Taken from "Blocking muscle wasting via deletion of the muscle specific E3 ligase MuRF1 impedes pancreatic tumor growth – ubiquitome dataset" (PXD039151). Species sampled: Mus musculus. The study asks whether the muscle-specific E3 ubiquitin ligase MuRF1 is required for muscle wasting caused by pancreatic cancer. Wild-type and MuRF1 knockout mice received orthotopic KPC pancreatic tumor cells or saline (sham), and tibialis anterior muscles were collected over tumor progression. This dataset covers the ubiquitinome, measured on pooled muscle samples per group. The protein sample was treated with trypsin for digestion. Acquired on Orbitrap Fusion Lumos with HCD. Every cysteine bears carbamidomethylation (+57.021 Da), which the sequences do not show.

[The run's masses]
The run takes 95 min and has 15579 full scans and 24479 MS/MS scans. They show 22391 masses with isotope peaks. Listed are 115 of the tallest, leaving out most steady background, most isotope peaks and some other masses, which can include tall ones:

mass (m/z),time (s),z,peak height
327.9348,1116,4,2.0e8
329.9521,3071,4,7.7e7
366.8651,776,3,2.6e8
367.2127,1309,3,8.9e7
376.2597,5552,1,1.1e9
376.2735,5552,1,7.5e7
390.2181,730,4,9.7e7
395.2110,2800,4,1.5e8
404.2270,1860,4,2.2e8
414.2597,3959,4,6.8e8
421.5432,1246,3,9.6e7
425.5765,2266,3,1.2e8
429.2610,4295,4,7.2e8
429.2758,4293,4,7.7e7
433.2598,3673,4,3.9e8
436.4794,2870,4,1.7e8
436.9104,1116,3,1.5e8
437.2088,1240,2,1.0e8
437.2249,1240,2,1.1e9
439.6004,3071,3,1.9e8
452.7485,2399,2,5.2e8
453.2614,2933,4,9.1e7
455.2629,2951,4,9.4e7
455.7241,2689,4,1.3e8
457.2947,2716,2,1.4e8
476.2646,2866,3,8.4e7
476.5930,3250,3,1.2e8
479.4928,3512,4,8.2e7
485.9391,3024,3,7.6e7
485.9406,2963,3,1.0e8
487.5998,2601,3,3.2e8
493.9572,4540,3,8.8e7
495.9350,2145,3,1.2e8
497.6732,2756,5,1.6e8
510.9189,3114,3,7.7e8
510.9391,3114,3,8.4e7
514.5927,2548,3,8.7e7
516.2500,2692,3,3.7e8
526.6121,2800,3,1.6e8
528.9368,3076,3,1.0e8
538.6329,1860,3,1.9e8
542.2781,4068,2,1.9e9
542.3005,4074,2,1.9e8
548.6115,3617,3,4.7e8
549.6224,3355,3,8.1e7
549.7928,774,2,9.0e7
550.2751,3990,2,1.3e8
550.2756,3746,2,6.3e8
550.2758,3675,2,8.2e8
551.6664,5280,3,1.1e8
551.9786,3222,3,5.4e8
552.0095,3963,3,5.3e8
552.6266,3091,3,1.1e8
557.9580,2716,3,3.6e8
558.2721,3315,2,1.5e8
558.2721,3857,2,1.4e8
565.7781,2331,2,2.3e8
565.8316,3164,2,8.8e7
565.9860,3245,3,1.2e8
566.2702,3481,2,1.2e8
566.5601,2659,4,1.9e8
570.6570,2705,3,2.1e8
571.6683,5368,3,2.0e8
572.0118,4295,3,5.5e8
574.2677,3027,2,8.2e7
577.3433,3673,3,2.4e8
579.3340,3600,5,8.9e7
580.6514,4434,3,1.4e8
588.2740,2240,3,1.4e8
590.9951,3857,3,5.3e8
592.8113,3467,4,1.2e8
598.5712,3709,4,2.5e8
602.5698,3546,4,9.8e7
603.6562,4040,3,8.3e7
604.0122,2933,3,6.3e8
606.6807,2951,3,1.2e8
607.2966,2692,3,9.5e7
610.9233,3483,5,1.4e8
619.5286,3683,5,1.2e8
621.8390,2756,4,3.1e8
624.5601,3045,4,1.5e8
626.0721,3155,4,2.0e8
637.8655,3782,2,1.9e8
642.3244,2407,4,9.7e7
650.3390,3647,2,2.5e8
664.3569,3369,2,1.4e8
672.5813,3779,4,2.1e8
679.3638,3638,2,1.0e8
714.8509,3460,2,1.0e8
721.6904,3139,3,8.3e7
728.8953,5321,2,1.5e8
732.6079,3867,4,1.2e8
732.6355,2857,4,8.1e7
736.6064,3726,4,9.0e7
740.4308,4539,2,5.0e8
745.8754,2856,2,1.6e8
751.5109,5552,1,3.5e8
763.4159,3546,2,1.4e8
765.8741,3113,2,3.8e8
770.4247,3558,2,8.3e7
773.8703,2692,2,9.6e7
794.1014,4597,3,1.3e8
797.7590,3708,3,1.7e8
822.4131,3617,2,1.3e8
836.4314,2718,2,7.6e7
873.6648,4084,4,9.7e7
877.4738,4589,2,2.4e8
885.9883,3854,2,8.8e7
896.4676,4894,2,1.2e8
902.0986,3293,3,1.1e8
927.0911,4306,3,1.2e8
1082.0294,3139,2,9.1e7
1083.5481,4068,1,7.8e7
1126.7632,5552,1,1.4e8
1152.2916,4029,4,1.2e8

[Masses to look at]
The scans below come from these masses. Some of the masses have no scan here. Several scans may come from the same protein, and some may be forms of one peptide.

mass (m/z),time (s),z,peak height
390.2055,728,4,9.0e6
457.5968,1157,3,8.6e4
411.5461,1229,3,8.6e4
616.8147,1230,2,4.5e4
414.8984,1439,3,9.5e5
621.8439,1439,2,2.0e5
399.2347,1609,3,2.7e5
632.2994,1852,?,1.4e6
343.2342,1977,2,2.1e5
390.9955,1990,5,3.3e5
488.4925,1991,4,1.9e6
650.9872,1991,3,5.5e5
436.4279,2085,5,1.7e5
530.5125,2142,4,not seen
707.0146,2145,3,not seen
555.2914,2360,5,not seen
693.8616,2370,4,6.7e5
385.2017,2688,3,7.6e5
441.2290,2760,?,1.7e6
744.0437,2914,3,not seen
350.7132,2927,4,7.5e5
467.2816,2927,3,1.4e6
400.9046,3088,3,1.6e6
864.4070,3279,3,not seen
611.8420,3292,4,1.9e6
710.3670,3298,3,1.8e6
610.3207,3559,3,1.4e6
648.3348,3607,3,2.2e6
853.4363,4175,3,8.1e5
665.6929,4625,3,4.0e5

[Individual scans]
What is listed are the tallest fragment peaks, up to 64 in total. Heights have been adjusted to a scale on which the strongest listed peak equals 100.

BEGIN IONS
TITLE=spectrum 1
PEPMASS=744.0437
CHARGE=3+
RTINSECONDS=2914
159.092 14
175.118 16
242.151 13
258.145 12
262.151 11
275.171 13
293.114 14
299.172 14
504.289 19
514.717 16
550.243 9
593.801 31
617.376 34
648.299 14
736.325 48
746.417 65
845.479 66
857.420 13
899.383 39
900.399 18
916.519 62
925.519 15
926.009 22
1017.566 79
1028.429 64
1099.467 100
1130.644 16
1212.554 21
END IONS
Identified fragments: y1 +R 175.118 | y2 +S 262.151 | y3 +K[+114.0429] 504.289 | y4 +L 617.376 | y5 +E 746.417 | y6 +V 845.479 | y7 +A 916.519 | y8 +T 1017.566 | y9 +I 1130.644 | b6 736.325 | b7 +Y 899.383 | b8 +E 1028.429 | b8^2 514.717 | b9 +A 1099.467 | b9^2 550.243 | b10 +I 1212.554 | b11-H2O^2 648.299 | int(YE) 293.114
What it could be:
1) RTEEGYYEAITAVELK[+114.0429]SR as its M+1 isotope: 99%
From: Titin (Ttn, A2ASS6)

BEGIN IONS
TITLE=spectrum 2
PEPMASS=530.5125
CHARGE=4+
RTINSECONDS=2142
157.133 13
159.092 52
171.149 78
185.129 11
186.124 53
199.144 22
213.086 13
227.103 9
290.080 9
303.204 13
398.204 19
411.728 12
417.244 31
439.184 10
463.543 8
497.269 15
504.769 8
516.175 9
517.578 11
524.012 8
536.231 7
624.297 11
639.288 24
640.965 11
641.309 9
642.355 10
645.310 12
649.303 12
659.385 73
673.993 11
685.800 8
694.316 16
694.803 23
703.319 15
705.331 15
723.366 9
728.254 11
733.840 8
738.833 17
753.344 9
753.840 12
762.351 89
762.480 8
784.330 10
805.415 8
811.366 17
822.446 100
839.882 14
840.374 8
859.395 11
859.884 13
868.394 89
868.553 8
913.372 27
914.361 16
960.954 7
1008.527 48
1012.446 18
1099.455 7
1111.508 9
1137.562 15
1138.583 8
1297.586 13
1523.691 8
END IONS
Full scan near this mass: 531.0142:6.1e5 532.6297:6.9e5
Identified fragments: y3 +GVK 303.204 | y4 +N 417.244 | y5 +K[+114.0429] 659.385 | y7 +WY 1008.527 | y7^2 504.769 | y8 +E 1137.562 | y11 +PEC 1523.691 | y11^2 762.351 | y13^2 +PD 868.394 | y15^2 +GK 960.954 | y15^3 640.965 | y16^3 +V 673.993 | b2 +VV 199.144 | b8 822.446 | b8^2 411.728 | b10 +CE 1111.508 | b11 +W 1297.586 | b11^2 649.303 | y5-NH3 642.355 | y11-H2O^2 753.344 | y11-NH3^2 753.840 | y12-NH3^2 811.366 | y13-H2O^2 859.395 | y13-NH3^2 859.884 | b8-NH3 805.415 | a2 171.149 | int(GK) 186.124 | int(PD) 213.086 | int(PE) 227.103 | int(EC) 290.080 | int(GKPD) 398.204 | int(PDPE) 439.184 | int(PECE) 516.175 | int(PDPECE) 728.254 | immonium W 159.092
What it could be:
1) VVGKPDPECEWYK[+114.0429]NGVK: 99%
From: Titin (Ttn, A2ASS6)

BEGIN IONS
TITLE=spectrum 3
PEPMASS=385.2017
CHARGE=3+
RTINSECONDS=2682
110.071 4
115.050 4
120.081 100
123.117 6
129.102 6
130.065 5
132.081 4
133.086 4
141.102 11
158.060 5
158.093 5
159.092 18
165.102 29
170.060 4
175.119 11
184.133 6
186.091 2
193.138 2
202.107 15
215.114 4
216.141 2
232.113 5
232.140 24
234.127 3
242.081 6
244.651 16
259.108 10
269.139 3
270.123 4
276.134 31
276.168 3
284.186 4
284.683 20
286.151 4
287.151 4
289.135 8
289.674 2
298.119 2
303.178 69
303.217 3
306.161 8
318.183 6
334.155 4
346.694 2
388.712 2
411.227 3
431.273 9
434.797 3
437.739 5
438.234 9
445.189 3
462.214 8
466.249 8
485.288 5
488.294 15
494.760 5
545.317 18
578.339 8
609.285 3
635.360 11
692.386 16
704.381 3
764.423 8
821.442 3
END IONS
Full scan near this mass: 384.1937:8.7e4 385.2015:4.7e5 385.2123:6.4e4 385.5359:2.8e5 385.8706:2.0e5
Identified fragments: y1 +R 175.119 | y2 +G 232.140 | y3 +A 303.178 | y4 +K[+114.0429] 545.317 | y5 +F 692.386 | y5^2 346.694 | b2 +FQ 276.134 | b3 +W 462.214 | b4 +F 609.285 | y1-NH3 158.093 | y2-NH3 215.114 | y3-NH3 286.151 | b2-NH3 259.108 | b3-NH3 445.189 | int(WF-CO) 306.161 | int(WF) 334.155 | immonium F 120.081 | immonium W 159.092
What it could be:
1) FQWFK[+114.0429]AGR: 99%
From: Titin (Ttn, A2ASS6)

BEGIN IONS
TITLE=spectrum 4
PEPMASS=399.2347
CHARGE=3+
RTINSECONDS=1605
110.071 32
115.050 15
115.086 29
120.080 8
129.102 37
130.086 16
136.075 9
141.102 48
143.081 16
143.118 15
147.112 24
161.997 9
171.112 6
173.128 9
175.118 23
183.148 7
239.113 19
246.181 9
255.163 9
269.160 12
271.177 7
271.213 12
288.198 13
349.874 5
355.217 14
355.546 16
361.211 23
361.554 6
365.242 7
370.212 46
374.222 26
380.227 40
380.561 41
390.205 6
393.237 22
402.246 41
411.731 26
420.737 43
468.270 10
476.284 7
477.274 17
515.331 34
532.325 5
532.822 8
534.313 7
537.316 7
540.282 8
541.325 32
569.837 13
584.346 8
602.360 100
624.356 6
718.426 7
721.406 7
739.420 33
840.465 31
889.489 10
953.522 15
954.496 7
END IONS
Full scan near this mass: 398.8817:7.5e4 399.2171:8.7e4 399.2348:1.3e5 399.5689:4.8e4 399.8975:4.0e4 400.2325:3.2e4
Identified fragments: y1 +R 175.118 | y2 +I 288.198 | y3 +N 402.246 | y4 +L 515.331 | y5 +S 602.360 | y6 +H 739.420 | y6^2 370.212 | y7 +T 840.465 | y7^2 420.737 | y8^2 +L 477.274 | y2-NH3 271.177 | y5-H2O 584.346 | y6-H2O 721.406 | y6-H2O^2 361.211 | y7-H2O^2 411.731 | y8-H2O^2 468.270 | int(TH) 239.113 | immonium H 110.071
What it could be:
1) K[+114.0429]LTHSLNIR: 99%
From: Titin (Ttn, A2ASS6)

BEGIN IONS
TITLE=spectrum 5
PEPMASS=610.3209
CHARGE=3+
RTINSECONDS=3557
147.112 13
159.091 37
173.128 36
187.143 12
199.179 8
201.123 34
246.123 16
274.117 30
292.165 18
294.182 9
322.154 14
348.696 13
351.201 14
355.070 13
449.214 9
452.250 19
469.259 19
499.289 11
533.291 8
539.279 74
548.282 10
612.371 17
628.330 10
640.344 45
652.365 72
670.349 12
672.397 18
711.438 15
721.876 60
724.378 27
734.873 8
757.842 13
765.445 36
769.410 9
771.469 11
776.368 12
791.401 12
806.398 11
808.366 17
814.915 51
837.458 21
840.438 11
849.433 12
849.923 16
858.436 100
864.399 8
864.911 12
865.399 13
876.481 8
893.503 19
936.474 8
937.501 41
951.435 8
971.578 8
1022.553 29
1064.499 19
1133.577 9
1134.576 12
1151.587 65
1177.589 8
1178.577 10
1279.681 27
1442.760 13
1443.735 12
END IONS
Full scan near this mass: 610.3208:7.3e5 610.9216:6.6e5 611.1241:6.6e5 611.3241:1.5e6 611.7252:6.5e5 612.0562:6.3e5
Identified fragments: y1 +K 147.112 | y2 +F 294.182 | y3 +G 351.201 | y4 +T 452.250 | y5 +S 539.279 | y6 +L 652.365 | y7 +L 765.445 | y8 +Q 893.503 | y9 +E 1022.553 | y10 +E 1151.587 | y11 +K 1279.681 | y11^2 640.344 | y12 +Y 1442.760 | y12^2 721.876 | y13^2 +W 814.915 | y14^2 +S 858.436 | b2 +IS 201.123 | b8 1064.499 | b9 +L 1177.589 | y8-NH3 876.481 | y10-H2O 1133.577 | y10-NH3 1134.576 | y13-NH3^2 806.398 | y14-H2O^2 849.433 | y14-NH3^2 849.923 | a2 173.128 | int(SW-CO) 246.123 | int(SW) 274.117 | int(YK) 292.165 | immonium W 159.091
What it could be:
1) ISWYKEEQLLSTGFK: 99%
From: Titin (Ttn, A2ASS6)
Further peaks fit a co-eluting peptide: LLSHCLLVTLASHHPADFTPAVHASLDK (5+, m/z 610.92): y5 533.291 | y6 670.349 | b6 724.378 | b7 837.458 | y9 937.501

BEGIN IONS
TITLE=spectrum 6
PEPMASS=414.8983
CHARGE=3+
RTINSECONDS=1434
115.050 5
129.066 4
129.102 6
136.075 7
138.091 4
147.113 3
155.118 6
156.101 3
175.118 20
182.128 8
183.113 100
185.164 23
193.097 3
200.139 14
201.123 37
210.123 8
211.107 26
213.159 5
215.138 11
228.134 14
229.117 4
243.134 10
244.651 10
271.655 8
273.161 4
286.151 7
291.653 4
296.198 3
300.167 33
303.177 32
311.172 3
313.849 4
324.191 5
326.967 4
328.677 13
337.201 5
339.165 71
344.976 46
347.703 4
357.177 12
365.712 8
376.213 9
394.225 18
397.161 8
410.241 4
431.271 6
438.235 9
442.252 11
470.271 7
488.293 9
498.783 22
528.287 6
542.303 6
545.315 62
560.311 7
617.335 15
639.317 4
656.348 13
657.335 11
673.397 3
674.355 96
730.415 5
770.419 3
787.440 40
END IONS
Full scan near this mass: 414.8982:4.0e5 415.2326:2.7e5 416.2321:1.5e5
Identified fragments: y1 +R 175.118 | y2 +Q 303.177 | y3 +K[+114.0429] 545.315 | y3^2 273.161 | y4 +E 674.355 | y5 +I 787.440 | y5^2 394.225 | b2 +EV 229.117 | b3 +Q 357.177 | y2-NH3 286.151 | y3-NH3 528.287 | y4-H2O 656.348 | y4-NH3 657.335 | y4-H2O^2 328.677 | y5-NH3 770.419 | y7-H2O^2 498.783 | b2-H2O 211.107 | b3-H2O 339.165 | b4-H2O 438.235 | a2 201.123 | int(VI-CO) 185.164 | int(VQ-CO) 200.139 | int(VI) 213.159 | int(IE-CO) 215.138 | int(VQ) 228.134 | int(IE) 243.134
What it could be:
1) EVQVIEK[+114.0429]QR: 99%
From: Titin (Ttn, A2ASS6)

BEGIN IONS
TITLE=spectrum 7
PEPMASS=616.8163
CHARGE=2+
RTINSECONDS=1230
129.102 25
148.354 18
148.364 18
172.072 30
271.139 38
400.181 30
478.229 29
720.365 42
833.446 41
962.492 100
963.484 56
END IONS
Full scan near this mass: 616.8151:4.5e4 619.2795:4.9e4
Identified fragments: y4 478.229 | y5 +K[+114.0429] 720.365 | y6 +I 833.446 | y7 +E 962.492 | b2 +NG 172.072 | b3 +V 271.139 | b4 +E 400.181
What it could be:
1) NGVEIK[+114.0429]STDR: 99%
From: Titin (Ttn, A2ASS6)

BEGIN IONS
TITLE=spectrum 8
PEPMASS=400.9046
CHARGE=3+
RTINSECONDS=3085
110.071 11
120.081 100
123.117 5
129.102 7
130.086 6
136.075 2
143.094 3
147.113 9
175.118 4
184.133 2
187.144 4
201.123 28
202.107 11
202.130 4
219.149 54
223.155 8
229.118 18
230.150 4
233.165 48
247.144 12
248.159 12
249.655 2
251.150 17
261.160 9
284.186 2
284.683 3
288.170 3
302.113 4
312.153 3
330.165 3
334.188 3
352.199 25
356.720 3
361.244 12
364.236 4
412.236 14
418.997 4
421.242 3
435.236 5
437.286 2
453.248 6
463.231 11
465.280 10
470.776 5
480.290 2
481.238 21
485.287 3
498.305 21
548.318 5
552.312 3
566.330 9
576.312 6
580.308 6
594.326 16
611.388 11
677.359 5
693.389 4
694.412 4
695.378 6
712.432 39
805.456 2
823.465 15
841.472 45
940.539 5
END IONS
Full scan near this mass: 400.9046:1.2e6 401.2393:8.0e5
Identified fragments: y1 +K 147.113 | y2 +T 248.159 | y3 +I 361.244 | y4 +H 498.305 | y4^2 249.655 | y5 +L 611.388 | y6 +T 712.432 | y6^2 356.720 | y7 +E 841.472 | y7^2 421.242 | y8 +V 940.539 | y8^2 470.776 | b2 +LF 261.160 | y1-H2O 129.102 | y1-NH3 130.086 | y2-H2O 230.150 | y4-H2O 480.290 | y7-H2O 823.465 | y7-H2O^2 412.236 | a2 233.165 | int(VE-CO) 201.123 | int(FV-CO) 219.149 | int(LH-CO) 223.155 | int(VE) 229.118 | int(FV) 247.144 | int(LH) 251.150 | int(VET-H2O) 312.153 | int(VET) 330.165 | int(TLH-H2O) 334.188 | int(TLH) 352.199 | int(LHI) 364.236 | int(TLHI) 465.280 | int(ETLH) 481.238 | immonium H 110.071 | immonium F 120.081
What it could be:
1) LFVETLHITK: 99%
From: Titin (Ttn, A2ASS6)

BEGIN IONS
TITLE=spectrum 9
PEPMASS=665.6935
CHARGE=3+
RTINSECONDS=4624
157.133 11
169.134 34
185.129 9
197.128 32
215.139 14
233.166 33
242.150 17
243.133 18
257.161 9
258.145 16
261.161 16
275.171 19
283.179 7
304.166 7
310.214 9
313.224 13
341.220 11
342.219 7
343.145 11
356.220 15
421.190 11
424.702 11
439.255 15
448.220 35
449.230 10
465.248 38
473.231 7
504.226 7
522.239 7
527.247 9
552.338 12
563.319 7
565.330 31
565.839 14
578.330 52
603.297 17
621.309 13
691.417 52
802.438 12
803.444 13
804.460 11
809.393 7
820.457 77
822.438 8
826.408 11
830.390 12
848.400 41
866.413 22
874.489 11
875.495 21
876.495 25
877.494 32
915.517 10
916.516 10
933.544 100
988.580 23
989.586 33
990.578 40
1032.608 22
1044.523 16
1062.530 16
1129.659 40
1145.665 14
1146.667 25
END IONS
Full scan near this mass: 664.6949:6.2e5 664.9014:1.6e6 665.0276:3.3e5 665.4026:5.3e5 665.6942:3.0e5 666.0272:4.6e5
Identified fragments: y2 +QK 275.171 | y3 +W[+3.9949] 465.248 | y4 +I 578.330 | y5 +I 691.417 | y6 +E 820.457 | y7 +I 933.544 | y8 +V 1032.608 | y9 +P 1129.659 | y9^2 565.330 | b2 +FL 261.161 | b3 +C 421.190 | b4 +T 522.239 | b5 +V 621.309 | b8 +SGT 866.413 | b10 +PV 1062.530 | y2-H2O 257.161 | y2-NH3 258.145 | y3-NH3 448.220 | y6-H2O 802.438 | y7-H2O 915.517 | y7-NH3 916.516 | b4-H2O 504.226 | b5-H2O 603.297 | b8-H2O 848.400 | b10-H2O 1044.523 | a2 233.166 | int(PV-CO) 169.134 | int(PV) 197.128 | int(IE-CO) 215.139 | int(IE) 243.133 | int(IW[+3.9949]) 304.166 | int(PVI) 310.214 | int(IEI) 356.220 | int(PVIE) 439.255 | int(PVIEI) 552.338
What it could be:
1) FLCTVSGTPVIEIIW[+3.9949]QK: 90%
From: Titin (Ttn, A2ASS6)

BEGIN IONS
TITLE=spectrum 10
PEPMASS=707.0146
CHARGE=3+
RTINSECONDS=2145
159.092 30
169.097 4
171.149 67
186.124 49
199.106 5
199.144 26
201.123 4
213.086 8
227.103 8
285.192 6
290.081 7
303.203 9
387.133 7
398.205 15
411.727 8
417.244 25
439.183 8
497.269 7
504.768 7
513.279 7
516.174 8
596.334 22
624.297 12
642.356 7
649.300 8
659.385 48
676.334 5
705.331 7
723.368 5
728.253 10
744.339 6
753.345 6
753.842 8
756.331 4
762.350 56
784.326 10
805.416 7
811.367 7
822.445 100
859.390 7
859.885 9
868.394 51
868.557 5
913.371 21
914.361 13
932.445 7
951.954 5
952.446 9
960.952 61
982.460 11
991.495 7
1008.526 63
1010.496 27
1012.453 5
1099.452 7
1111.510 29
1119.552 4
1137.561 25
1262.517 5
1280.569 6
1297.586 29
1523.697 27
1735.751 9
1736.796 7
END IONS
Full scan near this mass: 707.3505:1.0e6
The same neutral mass as scan 2, in a different charge state and at about the same time. Recurring here: that scan's y5, y7, y7^2, y8, y11, y11^2, y13^2 and y15^2.
Identified fragments: y3 +GVK 303.203 | y4 +N 417.244 | y5 +K[+114.0429] 659.385 | y7 +WY 1008.526 | y7^2 504.768 | y8 +E 1137.561 | y11 +PEC 1523.697 | y11^2 762.350 | y13 +PD 1735.751 | y13^2 868.394 | y14^2 +K 932.445 | y15^2 +G 960.952 | y16^2 +V 1010.496 | b2 +VV 199.144 | b6 596.334 | b8 +PE 822.445 | b8^2 411.727 | b9 +C 982.460 | b10 +E 1111.510 | b11 +W 1297.586 | b11^2 649.300 | y3-H2O 285.192 | y5-NH3 642.356 | y7-NH3 991.495 | y8-H2O 1119.552 | y11-H2O^2 753.345 | y11-NH3^2 753.842 | y12-NH3^2 811.367 | y13-H2O^2 859.390 | y13-NH3^2 859.885 | y15-H2O^2 951.954 | y15-NH3^2 952.446 | b8-NH3 805.416 | b11-NH3 1280.569 | a2 171.149 | int(GK) 186.124 | int(PE-CO) 199.106 | int(PD) 213.086 | int(PE) 227.103 | int(EC) 290.081 | int(PEC) 387.133 | int(GKPD) 398.205 | int(PDPE) 439.183 | int(K[+114.0429]NGV) 513.279 | int(PECE) 516.174 | int(PDPECE) 728.253 | immonium W 159.092
What it could be:
1) VVGKPDPECEWYK[+114.0429]NGVK: 99%
From: Titin (Ttn, A2ASS6)

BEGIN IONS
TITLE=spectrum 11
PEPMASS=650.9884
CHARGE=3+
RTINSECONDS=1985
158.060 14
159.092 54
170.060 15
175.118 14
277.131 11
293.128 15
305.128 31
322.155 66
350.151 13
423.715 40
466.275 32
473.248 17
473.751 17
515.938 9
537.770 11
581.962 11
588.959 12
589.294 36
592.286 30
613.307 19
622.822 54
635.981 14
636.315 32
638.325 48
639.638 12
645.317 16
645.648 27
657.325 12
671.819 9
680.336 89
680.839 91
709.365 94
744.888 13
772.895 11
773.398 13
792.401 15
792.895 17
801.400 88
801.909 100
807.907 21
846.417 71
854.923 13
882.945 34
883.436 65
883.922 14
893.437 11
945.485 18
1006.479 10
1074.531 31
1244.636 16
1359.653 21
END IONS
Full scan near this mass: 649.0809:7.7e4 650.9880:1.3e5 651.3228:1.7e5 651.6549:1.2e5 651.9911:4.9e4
Identified fragments: y1 +R 175.118 | y3 +KY 466.275 | y5 +GD 638.325 | y6 +A 709.365 | y7 +H 846.417 | y7^2 423.715 | y8 +V 945.485 | y8^2 473.248 | y9 +E 1074.531 | y9^2 537.770 | y11 +GI 1244.636 | y11^2 622.822 | y12 +D 1359.653 | y12^2 680.336 | y13^2 +K[+114.0429] 801.400 | y14^2 +Y 882.945 | y14^3 588.959 | b2 +WY 350.151 | b3 +K[+114.0429] 592.286 | b7 1006.479 | b10^2 +VHA 657.325 | y12-NH3^2 671.819 | y13-H2O^2 792.401 | y13-NH3^2 792.895 | a2 322.155 | p-NH3^3 645.317 | immonium W 159.092 | y8^2 isotope 473.751 | p-NH3^3 isotope 645.648 | y12^2 isotope 680.839 | y13^2 isotope 801.909
What it could be:
1) WYK[+114.0429]DGIEVHAGDKYR: 99%
From: Titin (Ttn, A2ASS6)

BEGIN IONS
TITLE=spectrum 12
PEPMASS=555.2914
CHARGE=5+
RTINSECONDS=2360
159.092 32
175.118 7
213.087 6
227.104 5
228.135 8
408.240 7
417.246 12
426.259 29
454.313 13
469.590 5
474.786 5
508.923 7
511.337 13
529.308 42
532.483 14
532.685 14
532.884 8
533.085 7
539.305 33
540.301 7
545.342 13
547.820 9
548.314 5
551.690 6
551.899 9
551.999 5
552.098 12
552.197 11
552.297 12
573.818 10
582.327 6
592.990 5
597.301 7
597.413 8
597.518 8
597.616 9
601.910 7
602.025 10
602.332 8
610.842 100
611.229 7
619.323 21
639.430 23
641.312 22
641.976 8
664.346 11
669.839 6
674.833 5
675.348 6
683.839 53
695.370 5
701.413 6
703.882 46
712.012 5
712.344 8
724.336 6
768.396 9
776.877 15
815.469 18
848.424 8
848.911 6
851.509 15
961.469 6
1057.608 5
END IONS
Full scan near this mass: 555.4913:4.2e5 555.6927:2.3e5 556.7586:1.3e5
Identified fragments: y1 +R 175.118 | y3 +IE 417.246 | y4 +K 545.342 | y7 +NGV 815.469 | y7^2 408.240 | y8 +K[+114.0429] 1057.608 | y8^2 529.308 | y9^2 +Y 610.842 | y10^2 +W 703.882 | y10^3 469.590 | y11^2 +E 768.396 | y12^2 +C 848.424 | y14^2 +PE 961.469 | y14^3 641.312 | y16^3 +PD 712.012 | b4 454.313 | b5 +G 511.337 | b6 +K 639.430 | b8 +PD 851.509 | b8^2 426.259 | b9^2 +P 474.786 | b10^2 +E 539.305 | b11^2 +C 619.323 | b12^2 +E 683.839 | b13^2 +W 776.877 | y9-NH3^2 602.332 | y10-NH3^2 695.370 | b12-H2O^2 674.833 | p-H2O^5 551.690 | int(PD) 213.087 | int(PE) 227.104 | immonium W 159.092 | y16^3 isotope 712.344
What it could be:
1) VRVVGKPDPECEWYK[+114.0429]NGVKIER: 99%
From: Titin (Ttn, A2ASS6)

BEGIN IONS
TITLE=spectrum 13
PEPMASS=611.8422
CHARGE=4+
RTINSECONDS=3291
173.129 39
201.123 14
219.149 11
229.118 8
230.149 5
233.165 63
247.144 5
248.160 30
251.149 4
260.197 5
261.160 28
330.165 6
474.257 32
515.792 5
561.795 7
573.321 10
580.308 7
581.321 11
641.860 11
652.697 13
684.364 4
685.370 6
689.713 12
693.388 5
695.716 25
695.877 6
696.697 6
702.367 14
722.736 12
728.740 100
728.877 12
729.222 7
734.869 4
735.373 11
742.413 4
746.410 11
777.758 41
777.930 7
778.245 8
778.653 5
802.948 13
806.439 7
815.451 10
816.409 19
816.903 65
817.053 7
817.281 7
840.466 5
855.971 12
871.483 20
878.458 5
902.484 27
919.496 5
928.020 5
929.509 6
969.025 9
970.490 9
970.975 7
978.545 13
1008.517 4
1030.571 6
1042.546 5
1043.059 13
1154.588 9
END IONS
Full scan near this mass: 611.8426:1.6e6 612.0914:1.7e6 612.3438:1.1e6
Compared with scan 8, the neutral mass is about 1243.65 Da heavier. Recurring here: that scan's b2 and y2. Moved by the same mass, divided by the ion's charge: scan 8's y4^2 to 871.483 (y15^2 here), y6^2 to 978.545 (y17^2 here), y7^2 to 1043.059 (y18^2 here).
Identified fragments: y2 +TK 248.160 | y4 +PE 474.257 | y5 +V 573.321 | y6 +E 702.367 | y7 +I 815.451 | y8 +S 902.484 | y9 +K 1030.571 | y9^2 515.792 | y10^2 +M 581.321 | y12^2 +KT 695.877 | y13^2 +T 746.410 | y14^2 +I 802.948 | y15^2 +H 871.483 | y16^2 +L 928.020 | y17^2 +T 978.545 | y17^3 652.697 | y18^2 +E 1043.059 | y18^3 695.716 | y19^3 +V 728.740 | y20^3 +F 777.758 | b2 +LF 261.160 | b7 840.466 | y2-H2O 230.149 | y4-NH3^2 229.118 | y6-H2O 684.364 | y16-NH3^2 919.496 | b14-H2O^2 806.439 | a2 233.165 | int(SI-CO) 173.129 | int(SI) 201.123 | int(FV-CO) 219.149 | int(FV) 247.144 | int(LH) 251.149 | int(VET) 330.165
What it could be:
1) LFVETLHITKTMKSIEVPETK: 99%
From: Titin (Ttn, A2ASS6)

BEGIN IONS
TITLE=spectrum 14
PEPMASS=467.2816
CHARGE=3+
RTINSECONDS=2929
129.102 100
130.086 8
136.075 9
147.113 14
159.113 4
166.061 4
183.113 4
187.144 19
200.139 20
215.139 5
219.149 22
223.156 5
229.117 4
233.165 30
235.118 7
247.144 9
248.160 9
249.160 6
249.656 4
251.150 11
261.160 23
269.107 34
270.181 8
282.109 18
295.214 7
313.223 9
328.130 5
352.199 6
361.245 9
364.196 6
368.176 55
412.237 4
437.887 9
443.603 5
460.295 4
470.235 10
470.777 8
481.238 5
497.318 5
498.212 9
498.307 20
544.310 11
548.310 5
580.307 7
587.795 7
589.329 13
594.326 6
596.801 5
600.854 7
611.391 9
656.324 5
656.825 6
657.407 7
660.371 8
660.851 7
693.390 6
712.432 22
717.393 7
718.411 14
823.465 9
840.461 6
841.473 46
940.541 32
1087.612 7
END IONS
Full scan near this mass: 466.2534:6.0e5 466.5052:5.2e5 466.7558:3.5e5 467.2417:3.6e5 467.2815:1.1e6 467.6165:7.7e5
Relative to scan 8, this peptide measures about 199.13 Da heavier. Shared peaks include that scan's y3, y4, y4^2, y5, y6, y7, y8 and y8^2. Moved by the same mass: scan 8's b2 to 460.295 (b4 here).
Identified fragments: y1 +K 147.113 | y2 +T 248.160 | y3 +I 361.245 | y4 +H 498.307 | y4^2 249.656 | y5 +L 611.391 | y6 +T 712.432 | y7 +E 841.473 | y8 +V 940.541 | y8^2 470.777 | y9 +F 1087.612 | y9^2 544.310 | y10^2 +L 600.854 | y11^3 +K 443.603 | b2 +AK 200.139 | b3 +L 313.223 | b4 +F 460.295 | y1-H2O 129.102 | y1-NH3 130.086 | y7-H2O 823.465 | y7-H2O^2 412.237 | b2-NH3 183.113 | b3-H2O 295.214 | int(TLH) 352.199 | int(ETLH) 481.238
What it could be:
1) AKLFVETLHITK: 99%
From: Titin (Ttn, A2ASS6)

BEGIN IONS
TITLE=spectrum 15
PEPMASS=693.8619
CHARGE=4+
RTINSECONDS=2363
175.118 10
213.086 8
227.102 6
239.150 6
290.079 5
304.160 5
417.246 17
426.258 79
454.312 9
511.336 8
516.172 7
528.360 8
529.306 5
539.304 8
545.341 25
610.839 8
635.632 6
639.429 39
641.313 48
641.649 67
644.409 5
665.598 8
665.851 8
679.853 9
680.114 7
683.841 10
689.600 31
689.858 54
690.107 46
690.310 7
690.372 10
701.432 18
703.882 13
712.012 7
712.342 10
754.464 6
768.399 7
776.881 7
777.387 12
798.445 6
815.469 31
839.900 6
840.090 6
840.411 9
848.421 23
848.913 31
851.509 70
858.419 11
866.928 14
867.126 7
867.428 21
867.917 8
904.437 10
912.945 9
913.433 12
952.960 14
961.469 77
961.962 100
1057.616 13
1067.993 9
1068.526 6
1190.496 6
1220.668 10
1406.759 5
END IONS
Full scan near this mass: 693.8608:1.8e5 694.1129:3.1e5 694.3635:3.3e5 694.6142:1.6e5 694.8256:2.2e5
Same neutral mass as scan 12, in a different charge state and at about the same time. The peaks in common include scan 12's y8^2, y9^2, y10^2, y11^2, y12^2, y14^2, y14^3 and y16^3.
Identified fragments: y1 +R 175.118 | y2 +E 304.160 | y3 +I 417.246 | y4 +K 545.341 | y5 +V 644.409 | y6 +G 701.432 | y7 +N 815.469 | y8 +K[+114.0429] 1057.616 | y8^2 529.306 | y9 +Y 1220.668 | y9^2 610.839 | y10 +W 1406.759 | y10^2 703.882 | y11^2 +E 768.399 | y12^2 +C 848.421 | y13^2 +E 912.945 | y14^2 +P 961.469 | y14^3 641.313 | y16^3 +PD 712.012 | b4 454.312 | b5 +G 511.336 | b6 +K 639.429 | b8 +PD 851.509 | b8^2 426.258 | b10^2 +PE 539.304 | b12^2 +CE 683.841 | b13^2 +W 776.881 | b14^2 +Y 858.419 | y7-NH3 798.445 | y12-NH3^2 839.900 | y13-NH3^2 904.437 | y14-NH3^2 952.960 | b2-NH3 239.150 | p-NH3^4 689.600 | int(PD) 213.086 | int(PE) 227.102 | int(EC) 290.079 | int(PECE) 516.172 | y14^3 isotope 641.649 | y16^3 isotope 712.342 | b13^2 isotope 777.387
What it could be:
1) VRVVGKPDPECEWYK[+114.0429]NGVKIER: 99%
From: Titin (Ttn, A2ASS6)

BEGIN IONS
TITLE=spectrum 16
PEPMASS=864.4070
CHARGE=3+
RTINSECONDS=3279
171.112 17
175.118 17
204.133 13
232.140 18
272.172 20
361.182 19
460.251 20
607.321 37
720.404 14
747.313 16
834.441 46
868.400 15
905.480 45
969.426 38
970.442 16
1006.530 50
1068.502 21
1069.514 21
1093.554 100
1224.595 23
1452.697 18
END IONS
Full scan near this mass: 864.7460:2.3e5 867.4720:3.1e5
Identified fragments: y1 +R 175.118 | y2 +G 232.140 | y3 +E 361.182 | y4 +V 460.251 | y5 +F 607.321 | y6 +L 720.404 | y7 +N 834.441 | y8 +A 905.480 | y9 +T 1006.530 | y10 +S 1093.554 | y11 +M 1224.595 | y14 +GGN 1452.697 | b9 969.426 | b10 +V 1068.502 | int(VA) 171.112 | b10 isotope 1069.514
What it could be:
1) M[+15.9949]SDAGKYTVVAGGNMSTANLFVEGR: 90%
From: Titin (Ttn, A2ASS6)

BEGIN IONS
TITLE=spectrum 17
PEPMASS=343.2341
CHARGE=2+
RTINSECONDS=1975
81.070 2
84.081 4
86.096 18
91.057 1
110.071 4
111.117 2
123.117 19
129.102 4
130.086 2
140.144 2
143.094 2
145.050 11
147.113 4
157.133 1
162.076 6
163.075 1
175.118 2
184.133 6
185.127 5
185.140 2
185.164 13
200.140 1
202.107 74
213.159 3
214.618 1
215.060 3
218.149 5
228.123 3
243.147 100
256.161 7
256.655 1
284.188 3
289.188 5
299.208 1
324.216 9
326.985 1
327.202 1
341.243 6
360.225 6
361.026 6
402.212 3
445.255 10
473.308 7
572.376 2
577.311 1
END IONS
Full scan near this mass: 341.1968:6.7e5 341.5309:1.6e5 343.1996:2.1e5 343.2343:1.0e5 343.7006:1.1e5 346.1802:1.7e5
Identified fragments: y1 +K 147.113 | y2 +A 218.149 | y3 +A 289.188 | y4 +A 360.225 | y5 +I 473.308 | y6 +V 572.376 | b2 +LV 213.159 | y1-H2O 129.102 | y1-NH3 130.086 | y2-H2O 200.140 | a2 185.164 | immonium K-NH3 84.081 | immonium L/I 86.096
What it could be:
1) LVIAAAK: 90%
From: Titin (Ttn, A2ASS6) (or a close relative)

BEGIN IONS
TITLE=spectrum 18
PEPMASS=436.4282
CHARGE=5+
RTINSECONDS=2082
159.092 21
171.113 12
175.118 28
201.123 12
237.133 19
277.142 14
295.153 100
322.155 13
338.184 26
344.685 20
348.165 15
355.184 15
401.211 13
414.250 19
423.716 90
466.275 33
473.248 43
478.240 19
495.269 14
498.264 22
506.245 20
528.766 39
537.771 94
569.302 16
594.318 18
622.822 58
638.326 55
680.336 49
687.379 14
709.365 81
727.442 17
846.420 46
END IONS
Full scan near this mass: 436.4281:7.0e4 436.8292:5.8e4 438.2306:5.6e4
Against scan 11, this peptide measures about 227.16 Da heavier. The peaks in common include scan 11's y5, y6, y7, y7^2, y8^2, y9^2, y11^2 and y12^2.
Identified fragments: y1 +R 175.118 | y2 +Y 338.184 | y3 +K 466.275 | y5 +GD 638.326 | y6 +A 709.365 | y6^2 355.184 | y7 +H 846.420 | y7^2 423.716 | y8^2 +V 473.248 | y9^2 +E 537.771 | y10^2 +I 594.318 | y11^2 +G 622.822 | y12^2 +D 680.336 | b3 +VKW 414.250 | y9-H2O^2 528.766 | int(GI) 171.113 | int(VH) 237.133 | immonium W 159.092
What it could be:
1) VKWYK[+114.0429]DGIEVHAGDKYR: 80%
2) VK[+114.0429]WYKDGIEVHAGDKYR: 15%
From: Titin (Ttn, A2ASS6)

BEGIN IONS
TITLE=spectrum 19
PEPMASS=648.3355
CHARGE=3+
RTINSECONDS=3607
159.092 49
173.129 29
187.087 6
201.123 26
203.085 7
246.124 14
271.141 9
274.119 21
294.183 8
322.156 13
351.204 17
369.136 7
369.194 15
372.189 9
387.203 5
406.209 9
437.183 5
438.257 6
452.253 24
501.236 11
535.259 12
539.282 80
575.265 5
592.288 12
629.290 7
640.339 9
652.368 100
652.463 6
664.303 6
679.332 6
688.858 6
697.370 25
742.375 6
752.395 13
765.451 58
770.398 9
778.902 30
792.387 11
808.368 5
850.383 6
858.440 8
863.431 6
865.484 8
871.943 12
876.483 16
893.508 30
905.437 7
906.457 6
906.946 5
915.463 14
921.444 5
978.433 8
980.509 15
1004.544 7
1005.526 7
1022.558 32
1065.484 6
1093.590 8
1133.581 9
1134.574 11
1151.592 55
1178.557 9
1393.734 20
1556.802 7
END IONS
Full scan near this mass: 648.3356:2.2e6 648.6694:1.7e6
Compared with scan 5, the neutral mass is about 114.04 Da heavier. Recurring here: that scan's y3, y4, y5, y6, y7, y8, y9 and y10. Shifted by that mass, divided by the ion's charge: scan 5's b8 to 1178.557, y11 to 1393.734, y11^2 to 697.370, y12 to 1556.802, y12^2 to 778.902.
Identified fragments: y2 +FK 294.183 | y3 +G 351.204 | y4 +T 452.253 | y5 +S 539.282 | y6 +L 652.368 | y7 +L 765.451 | y8 +Q 893.508 | y9 +E 1022.558 | y10 +E 1151.592 | y11 +K[+114.0429] 1393.734 | y11^2 697.370 | y12 +Y 1556.802 | y12^2 778.902 | y13^2 +W 871.943 | y14^2 +S 915.463 | b2 +IS 201.123 | b3 +W 387.203 | b6 +YK[+114.0429]E 921.444 | b8 +EQ 1178.557 | y8-NH3 876.483 | y8-H2O^2 438.257 | y9-H2O 1004.544 | y9-NH3 1005.526 | y10-H2O 1133.581 | y10-NH3 1134.574 | y11-NH3^2 688.858 | y12-NH3^2 770.398 | y13-NH3^2 863.431 | y14-H2O^2 906.457 | y14-NH3^2 906.946 | b3-H2O 369.194 | a2 173.129 | int(SW-CO) 246.124 | int(SW) 274.119 | int(K[+114.0429]E) 372.189 | int(YK[+114.0429]) 406.209 | int(SWY) 437.183 | int(WYK[+114.0429]) 592.288 | int(K[+114.0429]EEQ) 629.290 | immonium W 159.092
What it could be:
1) ISWYK[+114.0429]EEQLLSTGFK: 99%
From: Titin (Ttn, A2ASS6)

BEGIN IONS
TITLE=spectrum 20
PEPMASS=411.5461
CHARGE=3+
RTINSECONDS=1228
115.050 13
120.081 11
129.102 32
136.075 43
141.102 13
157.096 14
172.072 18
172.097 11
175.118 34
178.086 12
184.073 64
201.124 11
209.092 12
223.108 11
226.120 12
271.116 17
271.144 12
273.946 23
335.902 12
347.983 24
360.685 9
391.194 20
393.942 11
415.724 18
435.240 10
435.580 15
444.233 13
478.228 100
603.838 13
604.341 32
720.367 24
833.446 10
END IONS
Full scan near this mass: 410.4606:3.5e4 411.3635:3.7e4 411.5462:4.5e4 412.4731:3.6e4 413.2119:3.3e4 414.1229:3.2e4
Same neutral mass as scan 7, at another charge and at about the same time. Recurring here: scan 7's b2, b3, y4, y5 and y6.
Identified fragments: y1 +R 175.118 | y3 +TD 391.194 | y4 +S 478.228 | y5 +K[+114.0429] 720.367 | y5^2 360.685 | y6 +I 833.446 | b2 +NG 172.072 | b3 +V 271.144
What it could be:
1) NGVEIK[+114.0429]STDR: 99%
From: Titin (Ttn, A2ASS6)

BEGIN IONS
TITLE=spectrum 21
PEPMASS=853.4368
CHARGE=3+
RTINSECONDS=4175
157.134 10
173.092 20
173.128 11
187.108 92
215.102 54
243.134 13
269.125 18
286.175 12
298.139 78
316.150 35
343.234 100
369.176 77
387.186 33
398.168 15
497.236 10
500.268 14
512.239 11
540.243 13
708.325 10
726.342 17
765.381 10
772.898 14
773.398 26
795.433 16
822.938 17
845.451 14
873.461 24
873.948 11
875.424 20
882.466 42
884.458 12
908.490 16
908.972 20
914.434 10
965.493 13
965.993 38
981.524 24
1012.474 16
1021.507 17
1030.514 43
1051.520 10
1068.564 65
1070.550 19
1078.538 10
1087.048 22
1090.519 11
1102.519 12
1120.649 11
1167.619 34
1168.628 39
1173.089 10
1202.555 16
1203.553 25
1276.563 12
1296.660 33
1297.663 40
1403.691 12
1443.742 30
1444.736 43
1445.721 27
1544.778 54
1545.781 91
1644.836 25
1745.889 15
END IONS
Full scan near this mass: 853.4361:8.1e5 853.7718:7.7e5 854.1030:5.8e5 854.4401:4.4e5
Identified fragments: y3 +PVK 343.234 | y7 795.433 | y8 +S 882.466 | y9 +V 981.524 | y10 +S 1068.564 | y11 +V 1167.619 | y12 +E 1296.660 | y13 +F 1443.742 | y14 +T 1544.778 | y14^2 772.898 | y17^2 +ATV 908.490 | y18^2 +N 965.493 | b2 +DV 215.102 | b3 +T 316.150 | b4 +A 387.186 | b5 +L 500.268 | y19-NH3^2 1021.507 | b3-H2O 298.139 | b4-H2O 369.176 | b7-NH3 726.342 | a2 187.108 | int(TA) 173.092 | int(LE) 243.134 | int(TAL) 286.175 | y14^2 isotope 773.398 | y11 isotope 1168.628 | y12 isotope 1297.663 | y13 isotope 1444.736 | y14 isotope 1545.781
What it could be:
1) DVTALENATVTFEVSVSHDTVPVK: 99%
From: Titin (Ttn, A2ASS6)

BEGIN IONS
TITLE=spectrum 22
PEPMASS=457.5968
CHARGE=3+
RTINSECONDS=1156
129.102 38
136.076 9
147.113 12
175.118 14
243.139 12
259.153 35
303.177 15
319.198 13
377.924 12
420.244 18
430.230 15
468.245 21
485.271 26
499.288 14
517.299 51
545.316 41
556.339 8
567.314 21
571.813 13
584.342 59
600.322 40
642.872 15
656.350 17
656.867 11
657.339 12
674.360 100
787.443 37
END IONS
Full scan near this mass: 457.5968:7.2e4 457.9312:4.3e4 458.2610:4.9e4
Against scan 6, the neutral mass is about 128.10 Da heavier. Shared peaks include scan 6's y1, y2, y3, y4 and y5. Shifted by that mass: scan 6's b3 to 485.271 (b4 here).
Identified fragments: y1 +R 175.118 | y2 +Q 303.177 | y3 +K[+114.0429] 545.316 | y4 +E 674.360 | y5 +I 787.443 | b4 485.271 | b4^2 243.139 | b5 +V 584.342 | y4-H2O 656.350 | y4-NH3 657.339 | b4-NH3 468.245 | b5-NH3 567.314
What it could be:
1) KEVQVIEK[+114.0429]QR: 99%
From: Titin (Ttn, A2ASS6)

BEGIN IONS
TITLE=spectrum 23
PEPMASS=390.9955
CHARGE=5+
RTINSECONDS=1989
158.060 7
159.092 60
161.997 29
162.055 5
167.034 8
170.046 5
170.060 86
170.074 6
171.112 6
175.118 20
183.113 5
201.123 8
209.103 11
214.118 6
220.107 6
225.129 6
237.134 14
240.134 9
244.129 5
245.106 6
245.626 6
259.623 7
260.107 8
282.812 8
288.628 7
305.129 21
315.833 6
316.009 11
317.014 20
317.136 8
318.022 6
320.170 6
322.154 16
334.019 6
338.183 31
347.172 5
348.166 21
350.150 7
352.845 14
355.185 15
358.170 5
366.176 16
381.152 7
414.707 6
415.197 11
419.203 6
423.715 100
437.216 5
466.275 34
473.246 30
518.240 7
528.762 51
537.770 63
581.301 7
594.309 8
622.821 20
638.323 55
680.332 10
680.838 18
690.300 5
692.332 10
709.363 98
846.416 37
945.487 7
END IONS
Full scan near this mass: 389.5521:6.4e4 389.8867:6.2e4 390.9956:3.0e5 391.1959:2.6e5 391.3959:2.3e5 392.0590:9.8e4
Same neutral mass as scan 11, at another charge and at about the same time. Recurring here: scan 11's y6, y7, y7^2, y8, y8^2, y9^2, y11^2 and y12^2.
Identified fragments: y1 +R 175.118 | y2 +Y 338.183 | y3 +K 466.275 | y4 +D 581.301 | y5 +G 638.323 | y6 +A 709.363 | y6^2 355.185 | y7 +H 846.416 | y7^2 423.715 | y7^3 282.812 | y8 +V 945.487 | y8^2 473.246 | y8^3 315.833 | y9^2 +E 537.770 | y10^2 +I 594.309 | y11^2 +G 622.821 | y12^2 +D 680.332 | b2 +WY 350.150 | y2-H2O 320.170 | y3-NH3^2 225.129 | y6-NH3 692.332 | y7-H2O^2 414.707 | y7-NH3^2 415.197 | y9-H2O^2 528.762 | a2 322.154 | int(GI) 171.112 | int(HA) 209.103 | int(VH) 237.134 | int(DK) 244.129 | int(EVH-H2O) 348.166 | int(K[+114.0429]D) 358.170 | int(EVH) 366.176 | int(HAGD) 381.152 | int(EVHA) 437.216 | immonium W 159.092
What it could be:
1) WYK[+114.0429]DGIEVHAGDKYR: 99%
From: Titin (Ttn, A2ASS6)

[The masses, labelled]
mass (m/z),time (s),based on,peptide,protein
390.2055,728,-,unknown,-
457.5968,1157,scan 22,KEVQVIEK[+114.0429]QR,Ttn
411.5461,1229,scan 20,NGVEIK[+114.0429]STDR,Ttn
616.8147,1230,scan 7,NGVEIK[+114.0429]STDR,Ttn
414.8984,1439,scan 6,EVQVIEK[+114.0429]QR,Ttn
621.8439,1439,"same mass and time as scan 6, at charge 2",EVQVIEK[+114.0429]QR,Ttn
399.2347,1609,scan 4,K[+114.0429]LTHSLNIR,Ttn
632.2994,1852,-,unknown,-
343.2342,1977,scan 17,LVIAAAK,Ttn (or a close relative)
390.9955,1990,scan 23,WYK[+114.0429]DGIEVHAGDKYR,Ttn
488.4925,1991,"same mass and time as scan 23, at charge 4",WYK[+114.0429]DGIEVHAGDKYR,Ttn
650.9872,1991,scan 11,WYK[+114.0429]DGIEVHAGDKYR,Ttn
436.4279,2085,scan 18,VKWYK[+114.0429]DGIEVHAGDKYR (site uncertain),Ttn
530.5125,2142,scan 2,VVGKPDPECEWYK[+114.0429]NGVK,Ttn
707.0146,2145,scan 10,VVGKPDPECEWYK[+114.0429]NGVK,Ttn
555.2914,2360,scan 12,VRVVGKPDPECEWYK[+114.0429]NGVKIER,Ttn
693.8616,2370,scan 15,VRVVGKPDPECEWYK[+114.0429]NGVKIER,Ttn
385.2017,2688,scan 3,FQWFK[+114.0429]AGR,Ttn
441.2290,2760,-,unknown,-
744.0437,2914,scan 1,RTEEGYYEAITAVELK[+114.0429]SR as its M+1 isotope,Ttn
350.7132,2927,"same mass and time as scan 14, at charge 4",AKLFVETLHITK,Ttn
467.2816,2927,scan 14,AKLFVETLHITK,Ttn
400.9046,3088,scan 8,LFVETLHITK,Ttn
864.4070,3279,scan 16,M[+15.9949]SDAGKYTVVAGGNMSTANLFVEGR,Ttn
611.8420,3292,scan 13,LFVETLHITKTMKSIEVPETK,Ttn
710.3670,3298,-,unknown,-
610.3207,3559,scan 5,ISWYKEEQLLSTGFK,Ttn
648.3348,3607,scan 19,ISWYK[+114.0429]EEQLLSTGFK,Ttn
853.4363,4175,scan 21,DVTALENATVTFEVSVSHDTVPVK,Ttn
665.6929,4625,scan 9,FLCTVSGTPVIEIIW[+3.9949]QK,Ttn

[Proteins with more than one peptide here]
- Scans 1, 2, 3, 4, 5, 6, 7, 8, 9, 10, 11, 12, 13, 14, 15, 16, 17, 18, 19, 20, 21, 22 and 23: 18 peptides of Titin (Ttn, A2ASS6). These scans cover residues 2010-2027, 2105-2126, 2211-2227, 2682-2688, 2809-2832, 2881-2903, 3010-3019, 3026-3034, 3127-3151, 3160-3169, 3276-3290, 4375-4382 and 4458-4474 of its 35213 residues. 1 of the peptides could also come from a close relative.